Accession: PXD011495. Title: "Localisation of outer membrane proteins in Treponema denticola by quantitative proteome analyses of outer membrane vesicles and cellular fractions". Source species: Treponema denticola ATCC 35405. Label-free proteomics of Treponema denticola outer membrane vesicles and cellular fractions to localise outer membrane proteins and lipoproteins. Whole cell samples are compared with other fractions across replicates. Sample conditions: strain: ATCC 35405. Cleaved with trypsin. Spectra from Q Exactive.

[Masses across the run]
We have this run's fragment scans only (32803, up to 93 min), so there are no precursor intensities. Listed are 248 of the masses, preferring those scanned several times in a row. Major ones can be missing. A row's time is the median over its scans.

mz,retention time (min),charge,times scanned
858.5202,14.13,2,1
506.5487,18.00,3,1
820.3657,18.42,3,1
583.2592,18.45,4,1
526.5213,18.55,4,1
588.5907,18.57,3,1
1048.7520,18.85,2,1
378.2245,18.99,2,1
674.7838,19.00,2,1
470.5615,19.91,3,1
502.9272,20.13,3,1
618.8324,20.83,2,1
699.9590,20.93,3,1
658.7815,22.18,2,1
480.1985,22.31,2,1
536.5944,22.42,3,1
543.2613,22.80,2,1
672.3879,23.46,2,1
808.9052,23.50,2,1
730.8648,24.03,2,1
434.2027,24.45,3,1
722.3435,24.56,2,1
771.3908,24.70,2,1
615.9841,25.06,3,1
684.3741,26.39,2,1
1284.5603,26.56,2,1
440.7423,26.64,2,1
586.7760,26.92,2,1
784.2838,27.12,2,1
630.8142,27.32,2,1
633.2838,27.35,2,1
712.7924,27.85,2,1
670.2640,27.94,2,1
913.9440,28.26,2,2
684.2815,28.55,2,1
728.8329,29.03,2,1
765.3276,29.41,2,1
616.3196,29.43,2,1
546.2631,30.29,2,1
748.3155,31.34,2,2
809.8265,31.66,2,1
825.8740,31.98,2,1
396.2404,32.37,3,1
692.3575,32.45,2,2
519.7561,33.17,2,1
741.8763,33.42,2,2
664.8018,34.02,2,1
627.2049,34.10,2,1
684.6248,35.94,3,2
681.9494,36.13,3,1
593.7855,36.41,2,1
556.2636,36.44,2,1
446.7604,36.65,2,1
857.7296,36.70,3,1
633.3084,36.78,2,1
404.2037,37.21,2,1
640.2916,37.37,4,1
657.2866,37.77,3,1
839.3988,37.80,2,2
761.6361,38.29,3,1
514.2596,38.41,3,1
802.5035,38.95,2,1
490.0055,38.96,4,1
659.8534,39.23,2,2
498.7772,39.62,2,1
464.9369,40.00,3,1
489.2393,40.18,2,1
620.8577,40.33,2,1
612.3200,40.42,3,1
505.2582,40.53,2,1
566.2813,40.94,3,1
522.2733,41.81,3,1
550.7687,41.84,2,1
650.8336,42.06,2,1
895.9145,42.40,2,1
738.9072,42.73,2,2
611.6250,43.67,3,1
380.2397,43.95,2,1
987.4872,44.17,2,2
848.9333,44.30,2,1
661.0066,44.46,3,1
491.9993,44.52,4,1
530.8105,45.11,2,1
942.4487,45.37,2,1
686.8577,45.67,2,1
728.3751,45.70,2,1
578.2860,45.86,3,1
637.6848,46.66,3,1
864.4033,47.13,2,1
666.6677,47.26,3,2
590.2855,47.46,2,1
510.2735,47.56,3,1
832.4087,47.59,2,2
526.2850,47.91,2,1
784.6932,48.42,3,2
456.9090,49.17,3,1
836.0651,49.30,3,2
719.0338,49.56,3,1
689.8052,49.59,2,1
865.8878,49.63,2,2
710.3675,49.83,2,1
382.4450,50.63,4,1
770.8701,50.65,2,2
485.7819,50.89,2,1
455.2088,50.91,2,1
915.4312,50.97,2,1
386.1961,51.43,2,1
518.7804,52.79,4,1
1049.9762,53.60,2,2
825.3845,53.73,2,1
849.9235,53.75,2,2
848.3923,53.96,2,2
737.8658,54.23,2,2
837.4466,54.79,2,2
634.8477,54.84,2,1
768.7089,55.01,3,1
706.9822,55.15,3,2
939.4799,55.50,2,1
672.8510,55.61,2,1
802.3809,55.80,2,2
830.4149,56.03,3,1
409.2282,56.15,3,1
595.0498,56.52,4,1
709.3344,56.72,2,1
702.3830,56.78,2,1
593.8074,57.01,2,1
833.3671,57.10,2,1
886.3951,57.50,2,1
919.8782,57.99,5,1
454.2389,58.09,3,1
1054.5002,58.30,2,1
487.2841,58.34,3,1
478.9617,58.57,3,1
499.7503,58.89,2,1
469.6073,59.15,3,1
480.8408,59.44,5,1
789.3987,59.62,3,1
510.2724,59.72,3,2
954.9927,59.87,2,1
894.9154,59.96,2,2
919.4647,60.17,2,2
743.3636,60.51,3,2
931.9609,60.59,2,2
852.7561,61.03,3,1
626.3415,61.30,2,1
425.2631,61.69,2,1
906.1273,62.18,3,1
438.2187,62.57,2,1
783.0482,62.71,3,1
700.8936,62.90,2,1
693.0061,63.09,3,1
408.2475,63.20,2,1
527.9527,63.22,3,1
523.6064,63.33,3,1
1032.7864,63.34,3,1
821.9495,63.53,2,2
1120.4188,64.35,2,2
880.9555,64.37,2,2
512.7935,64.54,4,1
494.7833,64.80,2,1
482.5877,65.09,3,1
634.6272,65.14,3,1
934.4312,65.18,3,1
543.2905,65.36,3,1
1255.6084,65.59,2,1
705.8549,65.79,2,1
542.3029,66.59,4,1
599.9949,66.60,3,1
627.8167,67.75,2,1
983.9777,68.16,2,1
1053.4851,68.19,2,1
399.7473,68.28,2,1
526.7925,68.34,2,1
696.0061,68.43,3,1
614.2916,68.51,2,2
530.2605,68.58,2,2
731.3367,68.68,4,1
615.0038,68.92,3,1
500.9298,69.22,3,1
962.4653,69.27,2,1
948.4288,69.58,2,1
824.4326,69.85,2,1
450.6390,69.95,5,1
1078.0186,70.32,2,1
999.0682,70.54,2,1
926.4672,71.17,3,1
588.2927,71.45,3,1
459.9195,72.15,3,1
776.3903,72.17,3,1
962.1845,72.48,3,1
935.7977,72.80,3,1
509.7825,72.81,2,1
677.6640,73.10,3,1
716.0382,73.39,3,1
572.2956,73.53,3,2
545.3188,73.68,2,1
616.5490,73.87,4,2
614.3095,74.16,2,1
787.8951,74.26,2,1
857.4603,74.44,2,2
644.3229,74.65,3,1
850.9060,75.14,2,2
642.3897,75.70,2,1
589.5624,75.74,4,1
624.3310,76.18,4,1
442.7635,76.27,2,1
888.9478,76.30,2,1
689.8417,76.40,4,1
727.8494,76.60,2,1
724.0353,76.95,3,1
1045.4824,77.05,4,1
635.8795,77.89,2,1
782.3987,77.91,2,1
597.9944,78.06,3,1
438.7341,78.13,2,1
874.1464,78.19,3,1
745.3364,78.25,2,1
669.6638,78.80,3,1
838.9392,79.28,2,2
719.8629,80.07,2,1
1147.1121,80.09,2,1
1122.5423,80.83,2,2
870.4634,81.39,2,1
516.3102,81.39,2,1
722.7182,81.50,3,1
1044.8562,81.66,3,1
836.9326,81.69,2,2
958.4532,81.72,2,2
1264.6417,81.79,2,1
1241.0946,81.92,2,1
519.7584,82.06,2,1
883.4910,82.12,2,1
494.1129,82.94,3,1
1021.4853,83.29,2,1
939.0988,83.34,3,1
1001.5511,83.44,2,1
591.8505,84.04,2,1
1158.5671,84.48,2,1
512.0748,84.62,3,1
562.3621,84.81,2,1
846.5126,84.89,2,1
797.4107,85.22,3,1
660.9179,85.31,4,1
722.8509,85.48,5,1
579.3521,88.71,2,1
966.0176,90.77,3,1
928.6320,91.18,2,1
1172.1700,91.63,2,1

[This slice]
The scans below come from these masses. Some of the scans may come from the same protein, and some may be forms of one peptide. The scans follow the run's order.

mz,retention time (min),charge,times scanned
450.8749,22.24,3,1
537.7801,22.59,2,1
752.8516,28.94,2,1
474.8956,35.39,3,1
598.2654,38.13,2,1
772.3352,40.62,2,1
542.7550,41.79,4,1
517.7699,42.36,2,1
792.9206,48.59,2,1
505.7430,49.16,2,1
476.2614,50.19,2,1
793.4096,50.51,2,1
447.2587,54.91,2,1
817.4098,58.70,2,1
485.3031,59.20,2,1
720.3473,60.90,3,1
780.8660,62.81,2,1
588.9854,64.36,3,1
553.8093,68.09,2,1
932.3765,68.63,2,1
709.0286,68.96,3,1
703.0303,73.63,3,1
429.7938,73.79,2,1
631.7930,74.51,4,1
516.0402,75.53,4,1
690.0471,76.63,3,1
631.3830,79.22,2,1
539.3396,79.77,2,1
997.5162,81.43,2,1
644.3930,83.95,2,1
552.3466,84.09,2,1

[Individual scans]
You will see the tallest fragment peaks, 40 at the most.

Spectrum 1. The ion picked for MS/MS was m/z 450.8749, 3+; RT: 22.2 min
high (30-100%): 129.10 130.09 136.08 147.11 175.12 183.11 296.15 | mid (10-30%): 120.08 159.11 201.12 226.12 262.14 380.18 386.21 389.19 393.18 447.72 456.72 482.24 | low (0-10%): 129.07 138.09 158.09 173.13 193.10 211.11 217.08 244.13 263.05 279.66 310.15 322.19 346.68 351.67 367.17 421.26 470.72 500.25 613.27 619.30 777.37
Likeliest peptide: EVDRHTGYMDK
Probability correct: 99%
Protein: Thioredoxin (trx, Q73R53)
Peak assignments: 147.11: y1; 262.14: y2; 393.18: y3; 613.27: y5; 500.25: b4; 129.10: y1-H2O; 130.09: y1-NH3; 244.13: y2-H2O; 211.11: b2-H2O; 482.24: b4-H2O; 619.30: b5-H2O; 310.15: b5-H2O^2; 777.37: b7-H2O; 389.19: b7-H2O^2; 470.72: b8-H2O^2; 201.12: a2; 136.08: imm. Y

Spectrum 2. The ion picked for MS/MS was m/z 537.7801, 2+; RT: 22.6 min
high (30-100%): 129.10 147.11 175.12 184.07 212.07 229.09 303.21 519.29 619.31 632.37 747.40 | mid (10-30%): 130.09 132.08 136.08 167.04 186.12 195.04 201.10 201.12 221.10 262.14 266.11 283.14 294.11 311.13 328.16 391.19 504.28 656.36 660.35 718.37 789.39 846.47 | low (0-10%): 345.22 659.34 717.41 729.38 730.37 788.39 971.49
Likeliest peptide: NNVDITDRK
Probability correct: 99%
Protein: DUF4412 domain-containing protein (TDE_1282, Q73N73)
Peak assignments: 147.11: y1; 303.21: y2; 519.29: y4; 632.37: y5; 747.40: y6; 846.47: y7; 229.09: b2; 328.16: b3; 129.10: y1-H2O; 130.09: y1-NH3; 729.38: y6-H2O; 730.37: y6-NH3; 212.07: b2-NH3; 311.13: b3-NH3; 201.10: a2

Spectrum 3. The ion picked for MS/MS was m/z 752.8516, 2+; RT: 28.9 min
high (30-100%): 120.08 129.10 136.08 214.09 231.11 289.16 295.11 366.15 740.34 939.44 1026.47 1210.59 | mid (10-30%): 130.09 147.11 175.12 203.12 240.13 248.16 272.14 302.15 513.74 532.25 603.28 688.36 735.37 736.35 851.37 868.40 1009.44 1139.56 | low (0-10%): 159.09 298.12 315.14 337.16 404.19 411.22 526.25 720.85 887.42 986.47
Likeliest peptide: FM(+15.99)ALSAQHAQDNR
Probability correct: 99%
Protein: ABC transporter, ATP-binding protein, HlyB family (TDE_0185, Q73RA6)
Peak assignments: 175.12: y1; 289.16: y2; 404.19: y3; 532.25: y4; 603.28: y5; 740.34: y6; 868.40: y7; 939.44: y8; 1026.47: y9; 513.74: y9^2; 1139.56: y10; 1210.59: y11; 295.11: b2; 366.15: b3; 272.14: y2-NH3; 851.37: y7-NH3; 1009.44: y9-NH3; 231.11: b2-CH4SO; 302.15: b3-CH4SO; 720.85: prec-CH4SO^2; 337.16: int AQH; 120.08: imm. F

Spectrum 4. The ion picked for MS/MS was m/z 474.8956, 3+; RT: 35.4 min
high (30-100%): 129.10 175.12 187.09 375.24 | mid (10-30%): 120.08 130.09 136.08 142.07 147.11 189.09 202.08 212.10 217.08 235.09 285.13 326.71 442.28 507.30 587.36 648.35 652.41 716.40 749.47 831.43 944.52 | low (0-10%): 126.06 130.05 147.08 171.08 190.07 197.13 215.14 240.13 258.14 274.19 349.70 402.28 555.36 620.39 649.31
Likeliest peptide: MMSELDEGQKVR
Probability correct: 99%
Protein: Probable ATP-binding protein YbiT (TDE_1592, Q73MB7)
Peak assignments: 175.12: y1; 274.19: y2; 402.28: y3; 587.36: y5; 716.40: y6; 831.43: y7; 944.52: y8; 349.70: y6-H2O^2; 235.09: a2

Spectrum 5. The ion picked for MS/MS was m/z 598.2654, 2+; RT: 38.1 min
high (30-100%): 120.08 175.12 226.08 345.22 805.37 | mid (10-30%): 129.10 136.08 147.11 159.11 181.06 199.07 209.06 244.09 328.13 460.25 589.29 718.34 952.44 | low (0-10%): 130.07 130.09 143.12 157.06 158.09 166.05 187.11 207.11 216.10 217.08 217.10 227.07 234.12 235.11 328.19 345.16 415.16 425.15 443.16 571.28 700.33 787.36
Likeliest peptide: ENFSEEDGIR
Probability correct: 99%
Protein: Probable ATP-binding protein YbiT (TDE_1592, Q73MB7)
Peak assignments: 175.12: y1; 345.22: y3; 460.25: y4; 589.29: y5; 718.34: y6; 805.37: y7; 952.44: y8; 244.09: b2; 158.09: y1-NH3; 328.19: y3-NH3; 571.28: y5-H2O; 700.33: y6-H2O; 787.36: y7-H2O; 226.08: b2-H2O; 227.07: b2-NH3; 216.10: a2; 199.07: int SE-H2O; 207.11: int FS-CO; 217.08: int SE; 217.10: int FS-H2O; 235.11: int FS; 120.08: imm. F

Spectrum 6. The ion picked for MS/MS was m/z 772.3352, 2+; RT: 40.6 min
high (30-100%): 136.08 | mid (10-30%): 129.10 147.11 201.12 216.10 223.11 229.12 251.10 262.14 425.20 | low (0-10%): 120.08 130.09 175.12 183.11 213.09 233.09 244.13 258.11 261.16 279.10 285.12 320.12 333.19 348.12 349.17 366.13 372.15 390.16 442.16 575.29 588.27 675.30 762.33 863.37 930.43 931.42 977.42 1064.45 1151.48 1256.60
Likeliest peptide: IDYSSNTSSYYDK at M+1
Probability correct: 99%
Protein: DUF4412 domain-containing protein (TDE_1282, Q73N73)
Peak assignments: 147.11: y1; 262.14: y2; 425.20: y3; 588.27: y4; 675.30: y5; 762.33: y6; 863.37: y7; 977.42: y8; 1064.45: y9; 1151.48: y10; 229.12: b2; 129.10: y1-H2O; 130.09: y1-NH3; 244.13: y2-H2O; 201.12: a2; 216.10: int NT; 223.11: int YS-CO; 233.09: int YS-H2O; 251.10: int YS; 279.10: int DY; 348.12: int DYS-H2O; 366.13: int DYS; 390.16: int SSNT; 442.16: int YYD; 136.08: imm. Y

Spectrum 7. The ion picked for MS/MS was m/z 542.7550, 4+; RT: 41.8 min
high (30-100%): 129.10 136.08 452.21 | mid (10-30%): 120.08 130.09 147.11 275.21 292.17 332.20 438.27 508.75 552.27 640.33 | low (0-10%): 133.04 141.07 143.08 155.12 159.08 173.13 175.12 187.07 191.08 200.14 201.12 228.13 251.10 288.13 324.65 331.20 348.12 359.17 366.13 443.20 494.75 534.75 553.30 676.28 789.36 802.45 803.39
Likeliest peptide: ADTHNHLNLSMEYSDYKK at M+2
Probability correct: 99%
Protein: Adenosine/AMP deaminase family protein (TDE_0188, Q73RA3)
Peak assignments: 147.11: y1; 275.21: y2; 438.27: y3; 553.30: y4; 640.33: y5; 803.39: y6; 187.07: b2; 676.28: b6; 789.36: b7; 452.21: b8^2; 508.75: b9^2; 552.27: b10^2; 129.10: y1-H2O; 130.09: y1-NH3; 443.20: b8-H2O^2; 159.08: a2; 173.13: int LS-CO; 200.14: int LN-CO; 201.12: int LS; 228.13: int LN; 251.10: int YS; 292.17: int YK; 348.12: int SME; 366.13: int YSD; 136.08: imm. Y

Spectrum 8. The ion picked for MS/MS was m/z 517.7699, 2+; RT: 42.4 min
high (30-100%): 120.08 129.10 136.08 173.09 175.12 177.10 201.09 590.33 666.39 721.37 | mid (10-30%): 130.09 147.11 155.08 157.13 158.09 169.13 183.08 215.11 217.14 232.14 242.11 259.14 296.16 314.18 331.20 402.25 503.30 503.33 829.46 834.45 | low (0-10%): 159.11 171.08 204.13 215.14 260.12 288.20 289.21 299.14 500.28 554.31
Likeliest peptide: EALMSTAVGR
Probability correct: 99%
Protein: DNA-binding protein/PTS system, IIA component (TDE_1079, Q73NS3)
Peak assignments: 175.12: y1; 232.14: y2; 402.25: y4; 503.30: y5; 590.33: y6; 721.37: y7; 834.45: y8; 201.09: b2; 158.09: y1-NH3; 215.11: y2-NH3; 183.08: b2-H2O; 296.16: b3-H2O; 173.09: a2; 242.11: int STA-H2O; 260.12: int STA

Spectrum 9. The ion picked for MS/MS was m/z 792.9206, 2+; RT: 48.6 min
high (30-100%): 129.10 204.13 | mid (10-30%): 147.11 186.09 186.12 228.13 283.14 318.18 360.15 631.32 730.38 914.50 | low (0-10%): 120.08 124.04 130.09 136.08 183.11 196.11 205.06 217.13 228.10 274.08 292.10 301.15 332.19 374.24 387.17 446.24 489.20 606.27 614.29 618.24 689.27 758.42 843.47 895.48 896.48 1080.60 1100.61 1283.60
Likeliest peptide: INAGESVALVGQNGAGK
Probability correct: 99%
Protein: ABC transporter, ATP-binding protein, HlyB family (TDE_0185, Q73RA6)
Peak assignments: 147.11: y1; 204.13: y2; 332.19: y4; 446.24: y5; 631.32: y7; 730.38: y8; 843.47: y9; 914.50: y10; 1100.61: y12; 228.13: b2; 129.10: y1-H2O; 130.09: y1-NH3; 186.12: y2-H2O; 614.29: y7-NH3; 186.09: int GAG
Likely also present: GM(+15.99)SLVALHNGGGVGIGK (2+), giving 205.06: b2; 292.10: b3; 374.24: y4; 758.42: y9; 895.48: y10

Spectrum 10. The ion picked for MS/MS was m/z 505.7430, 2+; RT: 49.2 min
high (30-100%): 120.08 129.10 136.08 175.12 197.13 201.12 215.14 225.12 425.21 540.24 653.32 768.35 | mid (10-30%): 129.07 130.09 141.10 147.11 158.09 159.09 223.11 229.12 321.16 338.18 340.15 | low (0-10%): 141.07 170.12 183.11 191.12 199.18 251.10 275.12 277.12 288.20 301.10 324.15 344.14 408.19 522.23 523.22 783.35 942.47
Likeliest peptide: ELDIDSYR
Probability correct: 99%
Protein: ABC transporter, ATP-binding protein, HlyB family (TDE_0185, Q73RA6)
Peak assignments: 175.12: y1; 338.18: y2; 425.21: y3; 540.24: y4; 653.32: y5; 768.35: y6; 158.09: y1-NH3; 321.16: y2-NH3; 408.19: y3-NH3; 522.23: y4-H2O; 523.22: y4-NH3; 225.12: b2-H2O; 340.15: b3-H2O; 215.14: a2; 201.12: int LD-CO; 223.11: int SY-CO; 229.12: int LD; 251.10: int SY; 344.14: int DID; 136.08: imm. Y

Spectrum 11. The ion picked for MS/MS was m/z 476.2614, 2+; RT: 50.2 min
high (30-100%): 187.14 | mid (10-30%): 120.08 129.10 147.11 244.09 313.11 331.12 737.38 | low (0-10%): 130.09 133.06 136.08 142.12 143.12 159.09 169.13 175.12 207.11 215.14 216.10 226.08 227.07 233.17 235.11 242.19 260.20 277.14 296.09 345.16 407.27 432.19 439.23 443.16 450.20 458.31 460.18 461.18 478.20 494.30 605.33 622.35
Likeliest peptide: TIDQSFLK
Probability correct: 99%
Protein: Adenosine/AMP deaminase family protein (TDE_0188, Q73RA3)
Peak assignments: 147.11: y1; 260.20: y2; 407.27: y3; 494.30: y4; 622.35: y5; 737.38: y6; 215.14: b2; 129.10: y1-H2O; 130.09: y1-NH3; 242.19: y2-H2O; 605.33: y5-NH3; 187.14: a2; 207.11: int SF-CO; 216.10: int QS; 235.11: int SF; 244.09: int DQ; 313.11: int DQS-H2O; 331.12: int DQS; 478.20: int DQSF; 120.08: imm. F

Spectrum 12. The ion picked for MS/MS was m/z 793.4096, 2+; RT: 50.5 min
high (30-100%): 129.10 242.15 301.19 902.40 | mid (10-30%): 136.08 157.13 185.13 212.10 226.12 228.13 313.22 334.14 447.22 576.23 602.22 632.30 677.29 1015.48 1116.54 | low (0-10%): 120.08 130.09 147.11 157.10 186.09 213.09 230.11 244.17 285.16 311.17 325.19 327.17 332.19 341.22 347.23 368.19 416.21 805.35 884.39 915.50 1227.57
Relative to scan 9, this peptide measures about 0.98 Da heavier. The peaks in common include scan 9's b2, y1 and y4. Shifted by that mass: that scan's y5 to 447.22, y7 to 632.30, y10 to 915.50.
Likeliest peptide: INAGESVALVGQN(+0.98)GAGK
Probability correct: 85%
Protein: ABC transporter, ATP-binding protein, HlyB family (TDE_0185, Q73RA6)
Peak assignments: 147.11: y1; 332.19: y4; 447.22: y5; 632.30: y7; 915.50: y10; 228.13: b2; 129.10: y1-H2O; 130.09: y1-NH3

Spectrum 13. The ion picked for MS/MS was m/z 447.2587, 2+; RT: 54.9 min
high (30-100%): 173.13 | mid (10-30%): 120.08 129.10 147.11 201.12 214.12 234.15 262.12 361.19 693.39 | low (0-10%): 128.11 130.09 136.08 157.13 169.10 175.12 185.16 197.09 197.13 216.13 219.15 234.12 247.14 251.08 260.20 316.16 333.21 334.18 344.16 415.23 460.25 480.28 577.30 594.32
Likeliest peptide: SLVNFVSK
Probability correct: 99%
Protein: Thioredoxin (trx, Q73R53)
Peak assignments: 147.11: y1; 234.15: y2; 333.21: y3; 480.28: y4; 594.32: y5; 693.39: y6; 201.12: b2; 129.10: y1-H2O; 130.09: y1-NH3; 216.13: y2-H2O; 577.30: y5-NH3; 173.13: a2; 214.12: int VN; 219.15: int FV-CO; 234.12: int NF-CO; 247.14: int FV; 262.12: int NF; 316.16: int FVS-H2O; 334.18: int FVS; 361.19: int VNF; 460.25: int VNFV; 120.08: imm. F

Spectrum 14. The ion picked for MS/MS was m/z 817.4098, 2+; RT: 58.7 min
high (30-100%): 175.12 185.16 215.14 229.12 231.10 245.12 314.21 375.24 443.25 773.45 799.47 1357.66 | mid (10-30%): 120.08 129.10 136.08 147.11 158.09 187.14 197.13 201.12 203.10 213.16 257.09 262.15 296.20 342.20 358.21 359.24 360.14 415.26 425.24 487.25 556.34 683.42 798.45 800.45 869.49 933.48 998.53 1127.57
Likeliest peptide: VITEEEADQLM(+15.99)AIR
Probability correct: 90%
Protein: Adenosine/AMP deaminase family protein (TDE_0188, Q73RA3)
Peak assignments: 175.12: y1; 359.24: y3; 933.48: y8; 213.16: b2; 314.21: b3; 443.25: b4; 158.09: y1-NH3; 683.42: y6-CH4SO; 798.45: y7-CH4SO; 869.49: y8-CH4SO; 998.53: y9-CH4SO; 1127.57: y10-CH4SO; 1357.66: y12-CH4SO; 296.20: b3-H2O; 425.24: b4-H2O; 185.16: a2; 415.26: a4; 360.14: int TEE

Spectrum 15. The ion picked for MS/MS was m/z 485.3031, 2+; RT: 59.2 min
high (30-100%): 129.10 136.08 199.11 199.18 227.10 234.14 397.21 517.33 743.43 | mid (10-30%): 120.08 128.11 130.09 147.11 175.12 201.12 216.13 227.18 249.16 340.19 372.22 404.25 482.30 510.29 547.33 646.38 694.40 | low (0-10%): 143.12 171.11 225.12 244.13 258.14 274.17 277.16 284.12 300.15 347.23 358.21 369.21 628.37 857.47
Likeliest peptide: IIPELGISK
Probability correct: 99%
Protein: Adenosine/AMP deaminase family protein (TDE_0188, Q73RA3)
Peak assignments: 147.11: y1; 234.14: y2; 347.23: y3; 404.25: y4; 517.33: y5; 646.38: y6; 743.43: y7; 372.22: y7^2; 227.18: b2; 129.10: y1-H2O; 130.09: y1-NH3; 216.13: y2-H2O; 628.37: y6-H2O; 199.18: a2; 143.12: int LG-CO; 171.11: int LG; 199.11: int PE-CO; 201.12: int IS; 227.10: int PE; 258.14: int GIS; 300.15: int ELG; 340.19: int IPE; 397.21: int PELG; 510.29: int PELGI

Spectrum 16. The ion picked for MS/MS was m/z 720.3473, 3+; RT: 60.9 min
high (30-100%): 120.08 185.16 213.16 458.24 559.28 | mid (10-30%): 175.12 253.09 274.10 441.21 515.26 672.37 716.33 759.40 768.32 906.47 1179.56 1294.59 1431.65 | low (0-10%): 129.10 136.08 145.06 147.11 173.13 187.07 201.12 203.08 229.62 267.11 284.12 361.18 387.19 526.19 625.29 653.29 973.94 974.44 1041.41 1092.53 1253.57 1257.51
Likeliest peptide: VLSGELEHDSGEFSITPGER
Probability correct: 99%
Protein: Probable ATP-binding protein YbiT (TDE_1592, Q73MB7)
Peak assignments: 175.12: y1; 361.18: y3; 458.24: y4; 229.62: y4^2; 559.28: y5; 672.37: y6; 759.40: y7; 906.47: y8; 1092.53: y10; 1179.56: y11; 1294.59: y12; 1431.65: y13; 716.33: y13^2; 973.94: y18^2; 213.16: b2; 1253.57: b12; 441.21: y4-NH3; 185.16: a2; 145.06: int SG; 173.13: int LS-CO; 187.07: int GE; 201.12: int LS; 253.09: int HD; 267.11: int EH; 274.10: int SGE; 284.12: int PGE; 387.19: int LSGE; 120.08: imm. F; 974.44: y18^2 13C

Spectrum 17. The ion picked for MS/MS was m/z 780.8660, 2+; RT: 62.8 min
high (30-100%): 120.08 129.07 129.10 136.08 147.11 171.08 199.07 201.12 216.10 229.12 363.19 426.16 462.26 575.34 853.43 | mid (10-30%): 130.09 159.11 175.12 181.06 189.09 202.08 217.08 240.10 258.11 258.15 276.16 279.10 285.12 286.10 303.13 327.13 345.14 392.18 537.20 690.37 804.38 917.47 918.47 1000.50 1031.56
Likeliest peptide: TNSEQFYDLVSEK at M+1
Probability correct: 99%
Protein: Adenosine/AMP deaminase family protein (TDE_0188, Q73RA3)
Peak assignments: 147.11: y1; 363.19: y3; 462.26: y4; 575.34: y5; 690.37: y6; 853.43: y7; 1000.50: y8; 216.10: b2; 303.13: b3; 129.10: y1-H2O; 130.09: y1-NH3; 258.15: y2-H2O; 199.07: b2-NH3; 285.12: b3-H2O; 286.10: b3-NH3; 189.09: int SE-CO; 201.12: int DL-CO; 202.08: int NS; 217.08: int SE; 229.12: int DL; 240.10: int EQ-H2O; 258.11: int EQ; 279.10: int YD; 327.13: int SEQ-H2O; 345.14: int SEQ; 392.18: int YDL; 426.16: int FYD; 120.08: imm. F; 136.08: imm. Y

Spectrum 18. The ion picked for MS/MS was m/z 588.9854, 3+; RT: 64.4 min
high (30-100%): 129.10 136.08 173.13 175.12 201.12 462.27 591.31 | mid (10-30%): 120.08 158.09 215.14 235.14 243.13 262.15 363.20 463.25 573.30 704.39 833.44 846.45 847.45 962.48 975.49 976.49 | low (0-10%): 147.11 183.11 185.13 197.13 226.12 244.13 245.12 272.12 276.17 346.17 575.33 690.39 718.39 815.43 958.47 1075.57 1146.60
Likeliest peptide: VYDKLALEEIEVTSR
Probability correct: 99%
Protein: Probable ATP-binding protein YbiT (TDE_1592, Q73MB7)
Peak assignments: 175.12: y1; 262.15: y2; 363.20: y3; 462.27: y4; 591.31: y5; 704.39: y6; 833.44: y7; 962.48: y8; 1075.57: y9; 1146.60: y10; 690.39: b6; 158.09: y1-NH3; 346.17: y3-NH3; 573.30: y5-H2O; 815.43: y7-H2O; 235.14: a2; 173.13: int VT-CO; 183.11: int VT-H2O; 185.13: int LA; 201.12: int VT; 215.14: int LE-CO; 243.13: int LE; 244.13: int DK; 136.08: imm. Y

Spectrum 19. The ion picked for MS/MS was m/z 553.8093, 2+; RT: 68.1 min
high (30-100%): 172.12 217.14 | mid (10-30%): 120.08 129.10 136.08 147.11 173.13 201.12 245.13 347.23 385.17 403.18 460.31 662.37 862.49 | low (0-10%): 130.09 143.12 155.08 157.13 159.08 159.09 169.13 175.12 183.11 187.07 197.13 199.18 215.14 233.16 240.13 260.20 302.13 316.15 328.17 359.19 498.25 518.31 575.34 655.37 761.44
Likeliest peptide: MITVSDLSLK
Probability correct: 99%
Protein: Probable ATP-binding protein YbiT (TDE_1592, Q73MB7)
Peak assignments: 147.11: y1; 260.20: y2; 347.23: y3; 460.31: y4; 575.34: y5; 662.37: y6; 761.44: y7; 862.49: y8; 245.13: b2; 129.10: y1-H2O; 130.09: y1-NH3; 328.17: b3-H2O; 217.14: a2; 173.13: int TV-CO; 183.11: int TV-H2O; 197.13: int IT-H2O; 201.12: int TV; 215.14: int IT; 316.15: int SDL; 403.18: int TVSD

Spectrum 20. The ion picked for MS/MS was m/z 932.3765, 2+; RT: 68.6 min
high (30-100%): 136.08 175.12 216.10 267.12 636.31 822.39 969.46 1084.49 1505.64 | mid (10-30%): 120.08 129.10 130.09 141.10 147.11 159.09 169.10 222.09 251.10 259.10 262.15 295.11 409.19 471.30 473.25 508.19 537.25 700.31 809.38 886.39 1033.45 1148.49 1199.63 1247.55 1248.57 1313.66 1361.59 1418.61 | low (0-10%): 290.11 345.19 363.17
Likeliest peptide: MYSGNYDFWYQM(+15.99)SR
Probability correct: 99%
Protein: Probable ATP-binding protein YbiT (TDE_1592, Q73MB7)
Peak assignments: 175.12: y1; 262.15: y2; 409.19: y3; 537.25: y4; 700.31: y5; 886.39: y6; 1033.45: y7; 1148.49: y8; 295.11: b2; 345.19: y3-CH4SO; 473.25: y4-CH4SO; 636.31: y5-CH4SO; 822.39: y6-CH4SO; 969.46: y7-CH4SO; 1084.49: y8-CH4SO; 1247.55: y9-CH4SO; 1361.59: y10-CH4SO; 1418.61: y11-CH4SO; 1505.64: y12-CH4SO; 267.12: a2; 259.10: int SGN; 120.08: imm. F; 136.08: imm. Y; 159.09: imm. W

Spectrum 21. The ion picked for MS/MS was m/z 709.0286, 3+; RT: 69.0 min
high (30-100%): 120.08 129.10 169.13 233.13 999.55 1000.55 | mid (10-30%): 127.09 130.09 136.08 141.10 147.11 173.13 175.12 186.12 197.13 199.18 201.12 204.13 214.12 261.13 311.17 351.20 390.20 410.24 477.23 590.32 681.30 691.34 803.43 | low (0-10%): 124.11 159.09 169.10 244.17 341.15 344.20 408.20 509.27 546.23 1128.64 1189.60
Likeliest peptide: M(+15.99)LFSGDESLKPVNVLSGGEK at M+2
Probability correct: 90%
Protein: Probable ATP-binding protein YbiT (TDE_1592, Q73MB7)
Peak assignments: 147.11: y1; 390.20: y4; 477.23: y5; 590.32: y6; 803.43: y8; 999.55: y10; 261.13: b2; 408.20: b3; 129.10: y1-H2O; 130.09: y1-NH3; 197.13: b2-CH4SO; 344.20: b3-CH4SO; 233.13: a2; 311.17: int PVN; 410.24: int PVNV; 120.08: imm. F; 1000.55: y10 13C

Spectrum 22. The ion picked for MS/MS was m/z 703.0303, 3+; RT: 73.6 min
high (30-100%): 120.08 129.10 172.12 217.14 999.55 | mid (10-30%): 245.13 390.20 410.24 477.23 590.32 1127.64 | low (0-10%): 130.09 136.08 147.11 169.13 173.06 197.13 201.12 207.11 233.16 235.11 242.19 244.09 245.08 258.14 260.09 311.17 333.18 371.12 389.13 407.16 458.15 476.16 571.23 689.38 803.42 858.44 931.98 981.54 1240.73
Likeliest peptide: MLFSGDESLKPVNVLSGGEK
Probability correct: 99%
Protein: Probable ATP-binding protein YbiT (TDE_1592, Q73MB7)
Peak assignments: 147.11: y1; 333.18: y3; 390.20: y4; 477.23: y5; 590.32: y6; 689.38: y7; 803.42: y8; 999.55: y10; 1127.64: y11; 1240.73: y12; 858.44: y17^2; 931.98: y18^2; 245.13: b2; 129.10: y1-H2O; 130.09: y1-NH3; 258.14: y2-H2O; 981.54: y10-H2O; 217.14: a2; 169.13: int PV-CO; 173.06: int GD; 197.13: int PV; 201.12: int SL; 207.11: int FS-CO; 235.11: int FS; 242.19: int LK; 244.09: int GGE; 245.08: int DE; 260.09: int SGD; 311.17: int PVN; 389.13: int SGDE; 407.16: int FSGD; 410.24: int PVNV; 120.08: imm. F

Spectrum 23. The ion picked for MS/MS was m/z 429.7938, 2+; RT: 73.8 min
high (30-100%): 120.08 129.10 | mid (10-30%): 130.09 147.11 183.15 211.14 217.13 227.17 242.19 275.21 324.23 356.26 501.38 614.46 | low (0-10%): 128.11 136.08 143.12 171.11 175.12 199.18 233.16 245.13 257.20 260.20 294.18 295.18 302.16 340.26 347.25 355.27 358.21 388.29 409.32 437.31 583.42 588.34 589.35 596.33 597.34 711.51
Likeliest peptide: FPLLLKK
Probability correct: 45%
Alternative assignments: FIPLLKK (20%); FLPLLKK (10%)
Peak assignments (best match): 147.11: y1; 275.21: y2; 388.29: y3; 501.38: y4; 614.46: y5; 711.51: y6; 356.26: y6^2; 245.13: b2; 358.21: b3; 129.10: y1-H2O; 130.09: y1-NH3; 257.20: y2-H2O; 217.13: a2; 183.15: int PL-CO; 199.18: int LL-CO; 211.14: int PL; 227.17: int LL; 242.19: int LK; 324.23: int PLL; 340.26: int LLL; 355.27: int LLK; 437.31: int PLLL; 120.08: imm. F

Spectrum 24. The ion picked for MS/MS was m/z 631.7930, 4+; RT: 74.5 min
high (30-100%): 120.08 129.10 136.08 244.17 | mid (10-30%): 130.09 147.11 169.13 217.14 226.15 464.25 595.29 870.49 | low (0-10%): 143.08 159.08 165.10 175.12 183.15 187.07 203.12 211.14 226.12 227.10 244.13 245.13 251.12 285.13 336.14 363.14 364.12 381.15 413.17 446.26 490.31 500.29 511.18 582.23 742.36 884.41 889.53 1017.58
Likeliest peptide: QDHFAFDEYSVKDTVFMGYPK
Probability correct: 90%
Protein: Probable ATP-binding protein YbiT (TDE_1592, Q73MB7)
Peak assignments: 147.11: y1; 244.17: y2; 464.25: y4; 595.29: y5; 742.36: y6; 381.15: b3; 129.10: y1-H2O; 130.09: y1-NH3; 226.15: y2-H2O; 363.14: b3-H2O; 364.12: b3-NH3; 582.23: b5-NH3; 244.13: int KD; 285.13: int HF; 336.14: int FMG; 120.08: imm. F; 136.08: imm. Y

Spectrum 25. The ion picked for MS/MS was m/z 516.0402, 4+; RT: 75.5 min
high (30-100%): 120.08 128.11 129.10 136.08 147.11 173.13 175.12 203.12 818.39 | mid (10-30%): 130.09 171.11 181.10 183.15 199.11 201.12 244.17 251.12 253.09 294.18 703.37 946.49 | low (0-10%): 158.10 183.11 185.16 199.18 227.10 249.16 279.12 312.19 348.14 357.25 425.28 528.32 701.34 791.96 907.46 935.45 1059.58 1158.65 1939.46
Likeliest peptide: FMSIPTLIVLKDGKEVDR
Probability correct: 90%
Protein: Thioredoxin (trx, Q73R53)
Peak assignments: 175.12: y1; 703.37: y6; 818.39: y7; 946.49: y8; 1059.58: y9; 1158.65: y10; 791.96: y14^2; 279.12: b2; 348.14: b3-H2O; 251.12: a2; 294.18: int IPT-H2O; 312.19: int IPT; 425.28: int IPTL; 120.08: imm. F

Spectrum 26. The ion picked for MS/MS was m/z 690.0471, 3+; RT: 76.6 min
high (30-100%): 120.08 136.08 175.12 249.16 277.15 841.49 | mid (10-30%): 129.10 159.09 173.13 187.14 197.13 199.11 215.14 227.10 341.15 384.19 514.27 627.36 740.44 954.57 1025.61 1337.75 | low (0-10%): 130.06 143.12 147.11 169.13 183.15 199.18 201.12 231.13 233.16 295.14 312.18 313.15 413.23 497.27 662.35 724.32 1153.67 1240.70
Likeliest peptide: YILPENPSQAITIITTHR at M+1
Probability correct: 99%
Protein: ABC transporter, ATP-binding protein, HlyB family (TDE_0185, Q73RA6)
Peak assignments: 175.12: y1; 312.18: y2; 413.23: y3; 514.27: y4; 627.36: y5; 740.44: y6; 841.49: y7; 954.57: y8; 1025.61: y9; 1153.67: y10; 1240.70: y11; 1337.75: y12; 277.15: b2; 249.16: a2; 187.14: int IT-CO; 197.13: int IT-H2O; 199.11: int PE-CO; 215.14: int IT; 227.10: int PE; 295.14: int PSQ-H2O; 313.15: int PSQ; 341.15: int PEN; 384.19: int PSQA; 136.08: imm. Y

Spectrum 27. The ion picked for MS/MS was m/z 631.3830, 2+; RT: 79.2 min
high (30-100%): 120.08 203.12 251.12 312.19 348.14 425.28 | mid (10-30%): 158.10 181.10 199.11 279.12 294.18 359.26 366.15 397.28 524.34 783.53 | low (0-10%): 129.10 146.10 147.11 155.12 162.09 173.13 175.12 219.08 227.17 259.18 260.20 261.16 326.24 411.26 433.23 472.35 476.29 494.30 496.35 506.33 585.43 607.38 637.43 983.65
Against scan 25, this peptide measures about 799.38 Da lighter. Recurring here: that scan's b2. Shifted by that mass: scan 25's y8 to 147.11 (y1 here), y9 to 260.20 (y2 here), y10 to 359.26 (y3 here).
Likeliest peptide: FMSIPTLIVLK
Probability correct: 99%
Protein: Thioredoxin (trx, Q73R53)
Peak assignments: 147.11: y1; 260.20: y2; 359.26: y3; 472.35: y4; 585.43: y5; 783.53: y7; 983.65: y9; 279.12: b2; 366.15: b3; 129.10: y1-H2O; 348.14: b3-H2O; 251.12: a2; 181.10: int PT-H2O; 199.11: int PT; 219.08: int MS; 227.17: int LI; 294.18: int IPT-H2O; 312.19: int IPT; 326.24: int LIV; 425.28: int IPTL; 524.34: int PTLIV; 637.43: int PTLIVL; 120.08: imm. F

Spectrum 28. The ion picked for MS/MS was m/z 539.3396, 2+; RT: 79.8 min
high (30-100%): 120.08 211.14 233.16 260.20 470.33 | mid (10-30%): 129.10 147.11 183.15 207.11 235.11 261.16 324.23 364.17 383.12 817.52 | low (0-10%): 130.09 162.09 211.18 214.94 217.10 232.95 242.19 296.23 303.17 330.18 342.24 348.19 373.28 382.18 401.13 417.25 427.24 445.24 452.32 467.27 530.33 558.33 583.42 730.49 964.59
Likeliest peptide: IFSFIPLLK
Probability correct: 99%
Protein: ABC transporter, ATP-binding protein, HlyB family (TDE_0185, Q73RA6)
Peak assignments: 147.11: y1; 260.20: y2; 373.28: y3; 470.33: y4; 583.42: y5; 730.49: y6; 817.52: y7; 964.59: y8; 261.16: b2; 348.19: b3; 129.10: y1-H2O; 130.09: y1-NH3; 242.19: y2-H2O; 452.32: y4-H2O; 330.18: b3-H2O; 233.16: a2; 530.33: prec-H2O^2; 183.15: int IP-CO; 207.11: int FS-CO; 211.14: int IP; 217.10: int FS-H2O; 235.11: int FS; 324.23: int IPL; 364.17: int FSF-H2O; 382.18: int FSF; 445.24: int SFIP; 120.08: imm. F

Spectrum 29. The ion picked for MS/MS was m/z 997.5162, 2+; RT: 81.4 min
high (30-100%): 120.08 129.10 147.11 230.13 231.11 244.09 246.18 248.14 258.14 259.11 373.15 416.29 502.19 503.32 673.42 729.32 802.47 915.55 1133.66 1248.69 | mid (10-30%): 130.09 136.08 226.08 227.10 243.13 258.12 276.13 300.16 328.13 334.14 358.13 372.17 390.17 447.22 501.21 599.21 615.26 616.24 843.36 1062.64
Likeliest peptide: QFNENLDAFLEGISGIVK
Probability correct: 99%
Protein: Adenosine/AMP deaminase family protein (TDE_0188, Q73RA3)
Peak assignments: 147.11: y1; 246.18: y2; 416.29: y4; 503.32: y5; 673.42: y7; 802.47: y8; 915.55: y9; 1133.66: y11; 1248.69: y12; 276.13: b2; 390.17: b3; 129.10: y1-H2O; 130.09: y1-NH3; 258.12: b2-H2O; 259.11: b2-NH3; 372.17: b3-H2O; 373.15: b3-NH3; 501.21: b4-H2O; 502.19: b4-NH3; 615.26: b5-H2O; 616.24: b5-NH3; 729.32: b6-NH3; 843.36: b7-H2O; 248.14: a2; 226.08: int NE-H2O; 243.13: int LE; 244.09: int NE; 258.14: int GIS; 300.16: int LDA; 334.14: int DAF; 358.13: int NEN; 447.22: int LDAF; 120.08: imm. F

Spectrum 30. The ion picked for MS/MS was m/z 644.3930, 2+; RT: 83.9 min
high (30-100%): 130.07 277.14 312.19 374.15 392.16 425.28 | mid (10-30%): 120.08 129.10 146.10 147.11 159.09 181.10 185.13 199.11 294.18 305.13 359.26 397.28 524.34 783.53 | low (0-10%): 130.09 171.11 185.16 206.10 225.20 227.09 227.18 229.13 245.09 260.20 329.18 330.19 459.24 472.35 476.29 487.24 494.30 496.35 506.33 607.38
Compared with scan 27, this peptide measures about 26.02 Da heavier. Recurring here: scan 27's y1, y2, y3, y4 and y7. Shifted by that mass: scan 27's b2 to 305.13, b3 to 392.16.
Likeliest peptide: (+26.02)-FMSIPTLIVLK
Probability correct: 85%
Protein: Thioredoxin (trx, Q73R53)
Peak assignments: 147.11: y1; 260.20: y2; 359.26: y3; 472.35: y4; 783.53: y7; 305.13: b2; 392.16: b3; 129.10: y1-H2O; 130.09: y1-NH3; 374.15: b3-H2O; 487.24: b4-H2O; 146.10: a1; 277.14: a2; 171.11: int PT-CO; 181.10: int PT-H2O; 199.11: int PT; 227.18: int LI; 294.18: int IPT-H2O; 312.19: int IPT; 425.28: int IPTL; 524.34: int PTLIV; 120.08: imm. F

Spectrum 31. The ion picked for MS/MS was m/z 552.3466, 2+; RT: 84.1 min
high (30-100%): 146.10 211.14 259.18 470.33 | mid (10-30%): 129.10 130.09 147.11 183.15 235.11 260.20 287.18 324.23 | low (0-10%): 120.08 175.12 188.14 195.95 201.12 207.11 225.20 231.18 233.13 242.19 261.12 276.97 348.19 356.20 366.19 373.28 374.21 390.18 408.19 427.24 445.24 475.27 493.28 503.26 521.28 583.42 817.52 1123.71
Against scan 28, the neutral mass is about 26.01 Da heavier. Shared peaks include scan 28's y1, y2, y3, y4, y5 and y7. Shifted by that mass: that scan's b2 to 287.18, b3 to 374.21.
Likeliest peptide: (+26.02)-IFSFIPLLK
Probability correct: 90%
Protein: ABC transporter, ATP-binding protein, HlyB family (TDE_0185, Q73RA6)
Peak assignments: 147.11: y1; 260.20: y2; 373.28: y3; 470.33: y4; 583.42: y5; 817.52: y7; 287.18: b2; 374.21: b3; 521.28: b4; 129.10: y1-H2O; 130.09: y1-NH3; 242.19: y2-H2O; 356.20: b3-H2O; 503.26: b4-H2O; 259.18: a2; 493.28: a4; 183.15: int IP-CO; 207.11: int FS-CO; 211.14: int IP; 235.11: int FS; 324.23: int IPL; 348.19: int SFI; 445.24: int SFIP; 120.08: imm. F

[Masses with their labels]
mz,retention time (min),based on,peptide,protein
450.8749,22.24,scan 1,EVDRHTGYMDK,trx
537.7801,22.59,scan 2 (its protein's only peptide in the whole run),NNVDITDRK,DUF4412 domain-containing protein (Q73N73) (rests on one peptide)
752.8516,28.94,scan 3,FM(+15.99)ALSAQHAQDNR,"ABC transporter, ATP-binding protein, HlyB family (Q73RA6)"
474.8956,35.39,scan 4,MMSELDEGQKVR,Probable ATP-binding protein YbiT (Q73MB7)
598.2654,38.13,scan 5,ENFSEEDGIR,Probable ATP-binding protein YbiT (Q73MB7)
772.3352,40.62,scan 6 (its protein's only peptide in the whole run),IDYSSNTSSYYDK at M+1,DUF4412 domain-containing protein (Q73N73) (rests on one peptide)
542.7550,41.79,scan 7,ADTHNHLNLSMEYSDYKK at M+2,Adenosine/AMP deaminase family protein (Q73RA3)
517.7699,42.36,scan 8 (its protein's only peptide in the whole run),EALMSTAVGR,"DNA-binding protein/PTS system, IIA component (Q73NS3) (rests on one peptide)"
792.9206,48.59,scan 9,INAGESVALVGQNGAGK,"ABC transporter, ATP-binding protein, HlyB family (Q73RA6)"
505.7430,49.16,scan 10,ELDIDSYR,"ABC transporter, ATP-binding protein, HlyB family (Q73RA6)"
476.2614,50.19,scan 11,TIDQSFLK,Adenosine/AMP deaminase family protein (Q73RA3)
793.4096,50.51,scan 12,INAGESVALVGQN(+0.98)GAGK,"ABC transporter, ATP-binding protein, HlyB family (Q73RA6)"
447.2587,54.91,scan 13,SLVNFVSK,trx
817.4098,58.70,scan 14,VITEEEADQLM(+15.99)AIR,Adenosine/AMP deaminase family protein (Q73RA3)
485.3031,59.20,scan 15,IIPELGISK,Adenosine/AMP deaminase family protein (Q73RA3)
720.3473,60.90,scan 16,VLSGELEHDSGEFSITPGER,Probable ATP-binding protein YbiT (Q73MB7)
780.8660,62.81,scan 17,TNSEQFYDLVSEK at M+1,Adenosine/AMP deaminase family protein (Q73RA3)
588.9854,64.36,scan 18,VYDKLALEEIEVTSR,Probable ATP-binding protein YbiT (Q73MB7)
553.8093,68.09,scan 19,MITVSDLSLK,Probable ATP-binding protein YbiT (Q73MB7)
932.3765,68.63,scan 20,MYSGNYDFWYQM(+15.99)SR,Probable ATP-binding protein YbiT (Q73MB7)
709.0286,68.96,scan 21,M(+15.99)LFSGDESLKPVNVLSGGEK at M+2,Probable ATP-binding protein YbiT (Q73MB7)
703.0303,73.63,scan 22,MLFSGDESLKPVNVLSGGEK,Probable ATP-binding protein YbiT (Q73MB7)
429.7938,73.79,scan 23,FPLLLKK (only a guess),-
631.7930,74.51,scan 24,QDHFAFDEYSVKDTVFMGYPK,Probable ATP-binding protein YbiT (Q73MB7)
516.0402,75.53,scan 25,FMSIPTLIVLKDGKEVDR,trx
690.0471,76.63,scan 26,YILPENPSQAITIITTHR at M+1,"ABC transporter, ATP-binding protein, HlyB family (Q73RA6)"
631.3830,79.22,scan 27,FMSIPTLIVLK,trx
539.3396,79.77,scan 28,IFSFIPLLK,"ABC transporter, ATP-binding protein, HlyB family (Q73RA6)"
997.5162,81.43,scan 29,QFNENLDAFLEGISGIVK,Adenosine/AMP deaminase family protein (Q73RA3)
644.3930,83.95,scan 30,(+26.02)-FMSIPTLIVLK,trx
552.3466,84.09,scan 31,(+26.02)-IFSFIPLLK,"ABC transporter, ATP-binding protein, HlyB family (Q73RA6)"

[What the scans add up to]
- Scans 1, 13, 25, 27 and 30: 4 peptides of Thioredoxin (trx, Q73R53). These scans cover residues 72-96 and 98-105 of its 107 residues.
- Scans 2 and 6: 2 peptides of DUF4412 domain-containing protein (TDE_1282, Q73N73). These scans cover residues 101-113 and 120-128 of its 196 residues.
- Scans 3, 9, 10, 12, 26, 28 and 31: 5 peptides of ABC transporter, ATP-binding protein, HlyB family (TDE_0185, Q73RA6). These scans cover residues 204-225, 365-381, 408-415 and 522-539 of its 585 residues.
- Scans 4, 5, 16, 18, 19, 20, 21, 22 and 24: 8 peptides of Probable ATP-binding protein YbiT (TDE_1592, Q73MB7). These scans cover residues 1-10, 46-65, 71-91, 106-115, 152-163, 232-245, 288-302 and 430-449 of its 550 residues.
- Scans 7, 11, 14, 15, 17 and 29: 6 peptides of Adenosine/AMP deaminase family protein (TDE_0188, Q73RA3). These scans cover residues 13-30, 97-114, 122-138 and 273-299 of its 299 residues.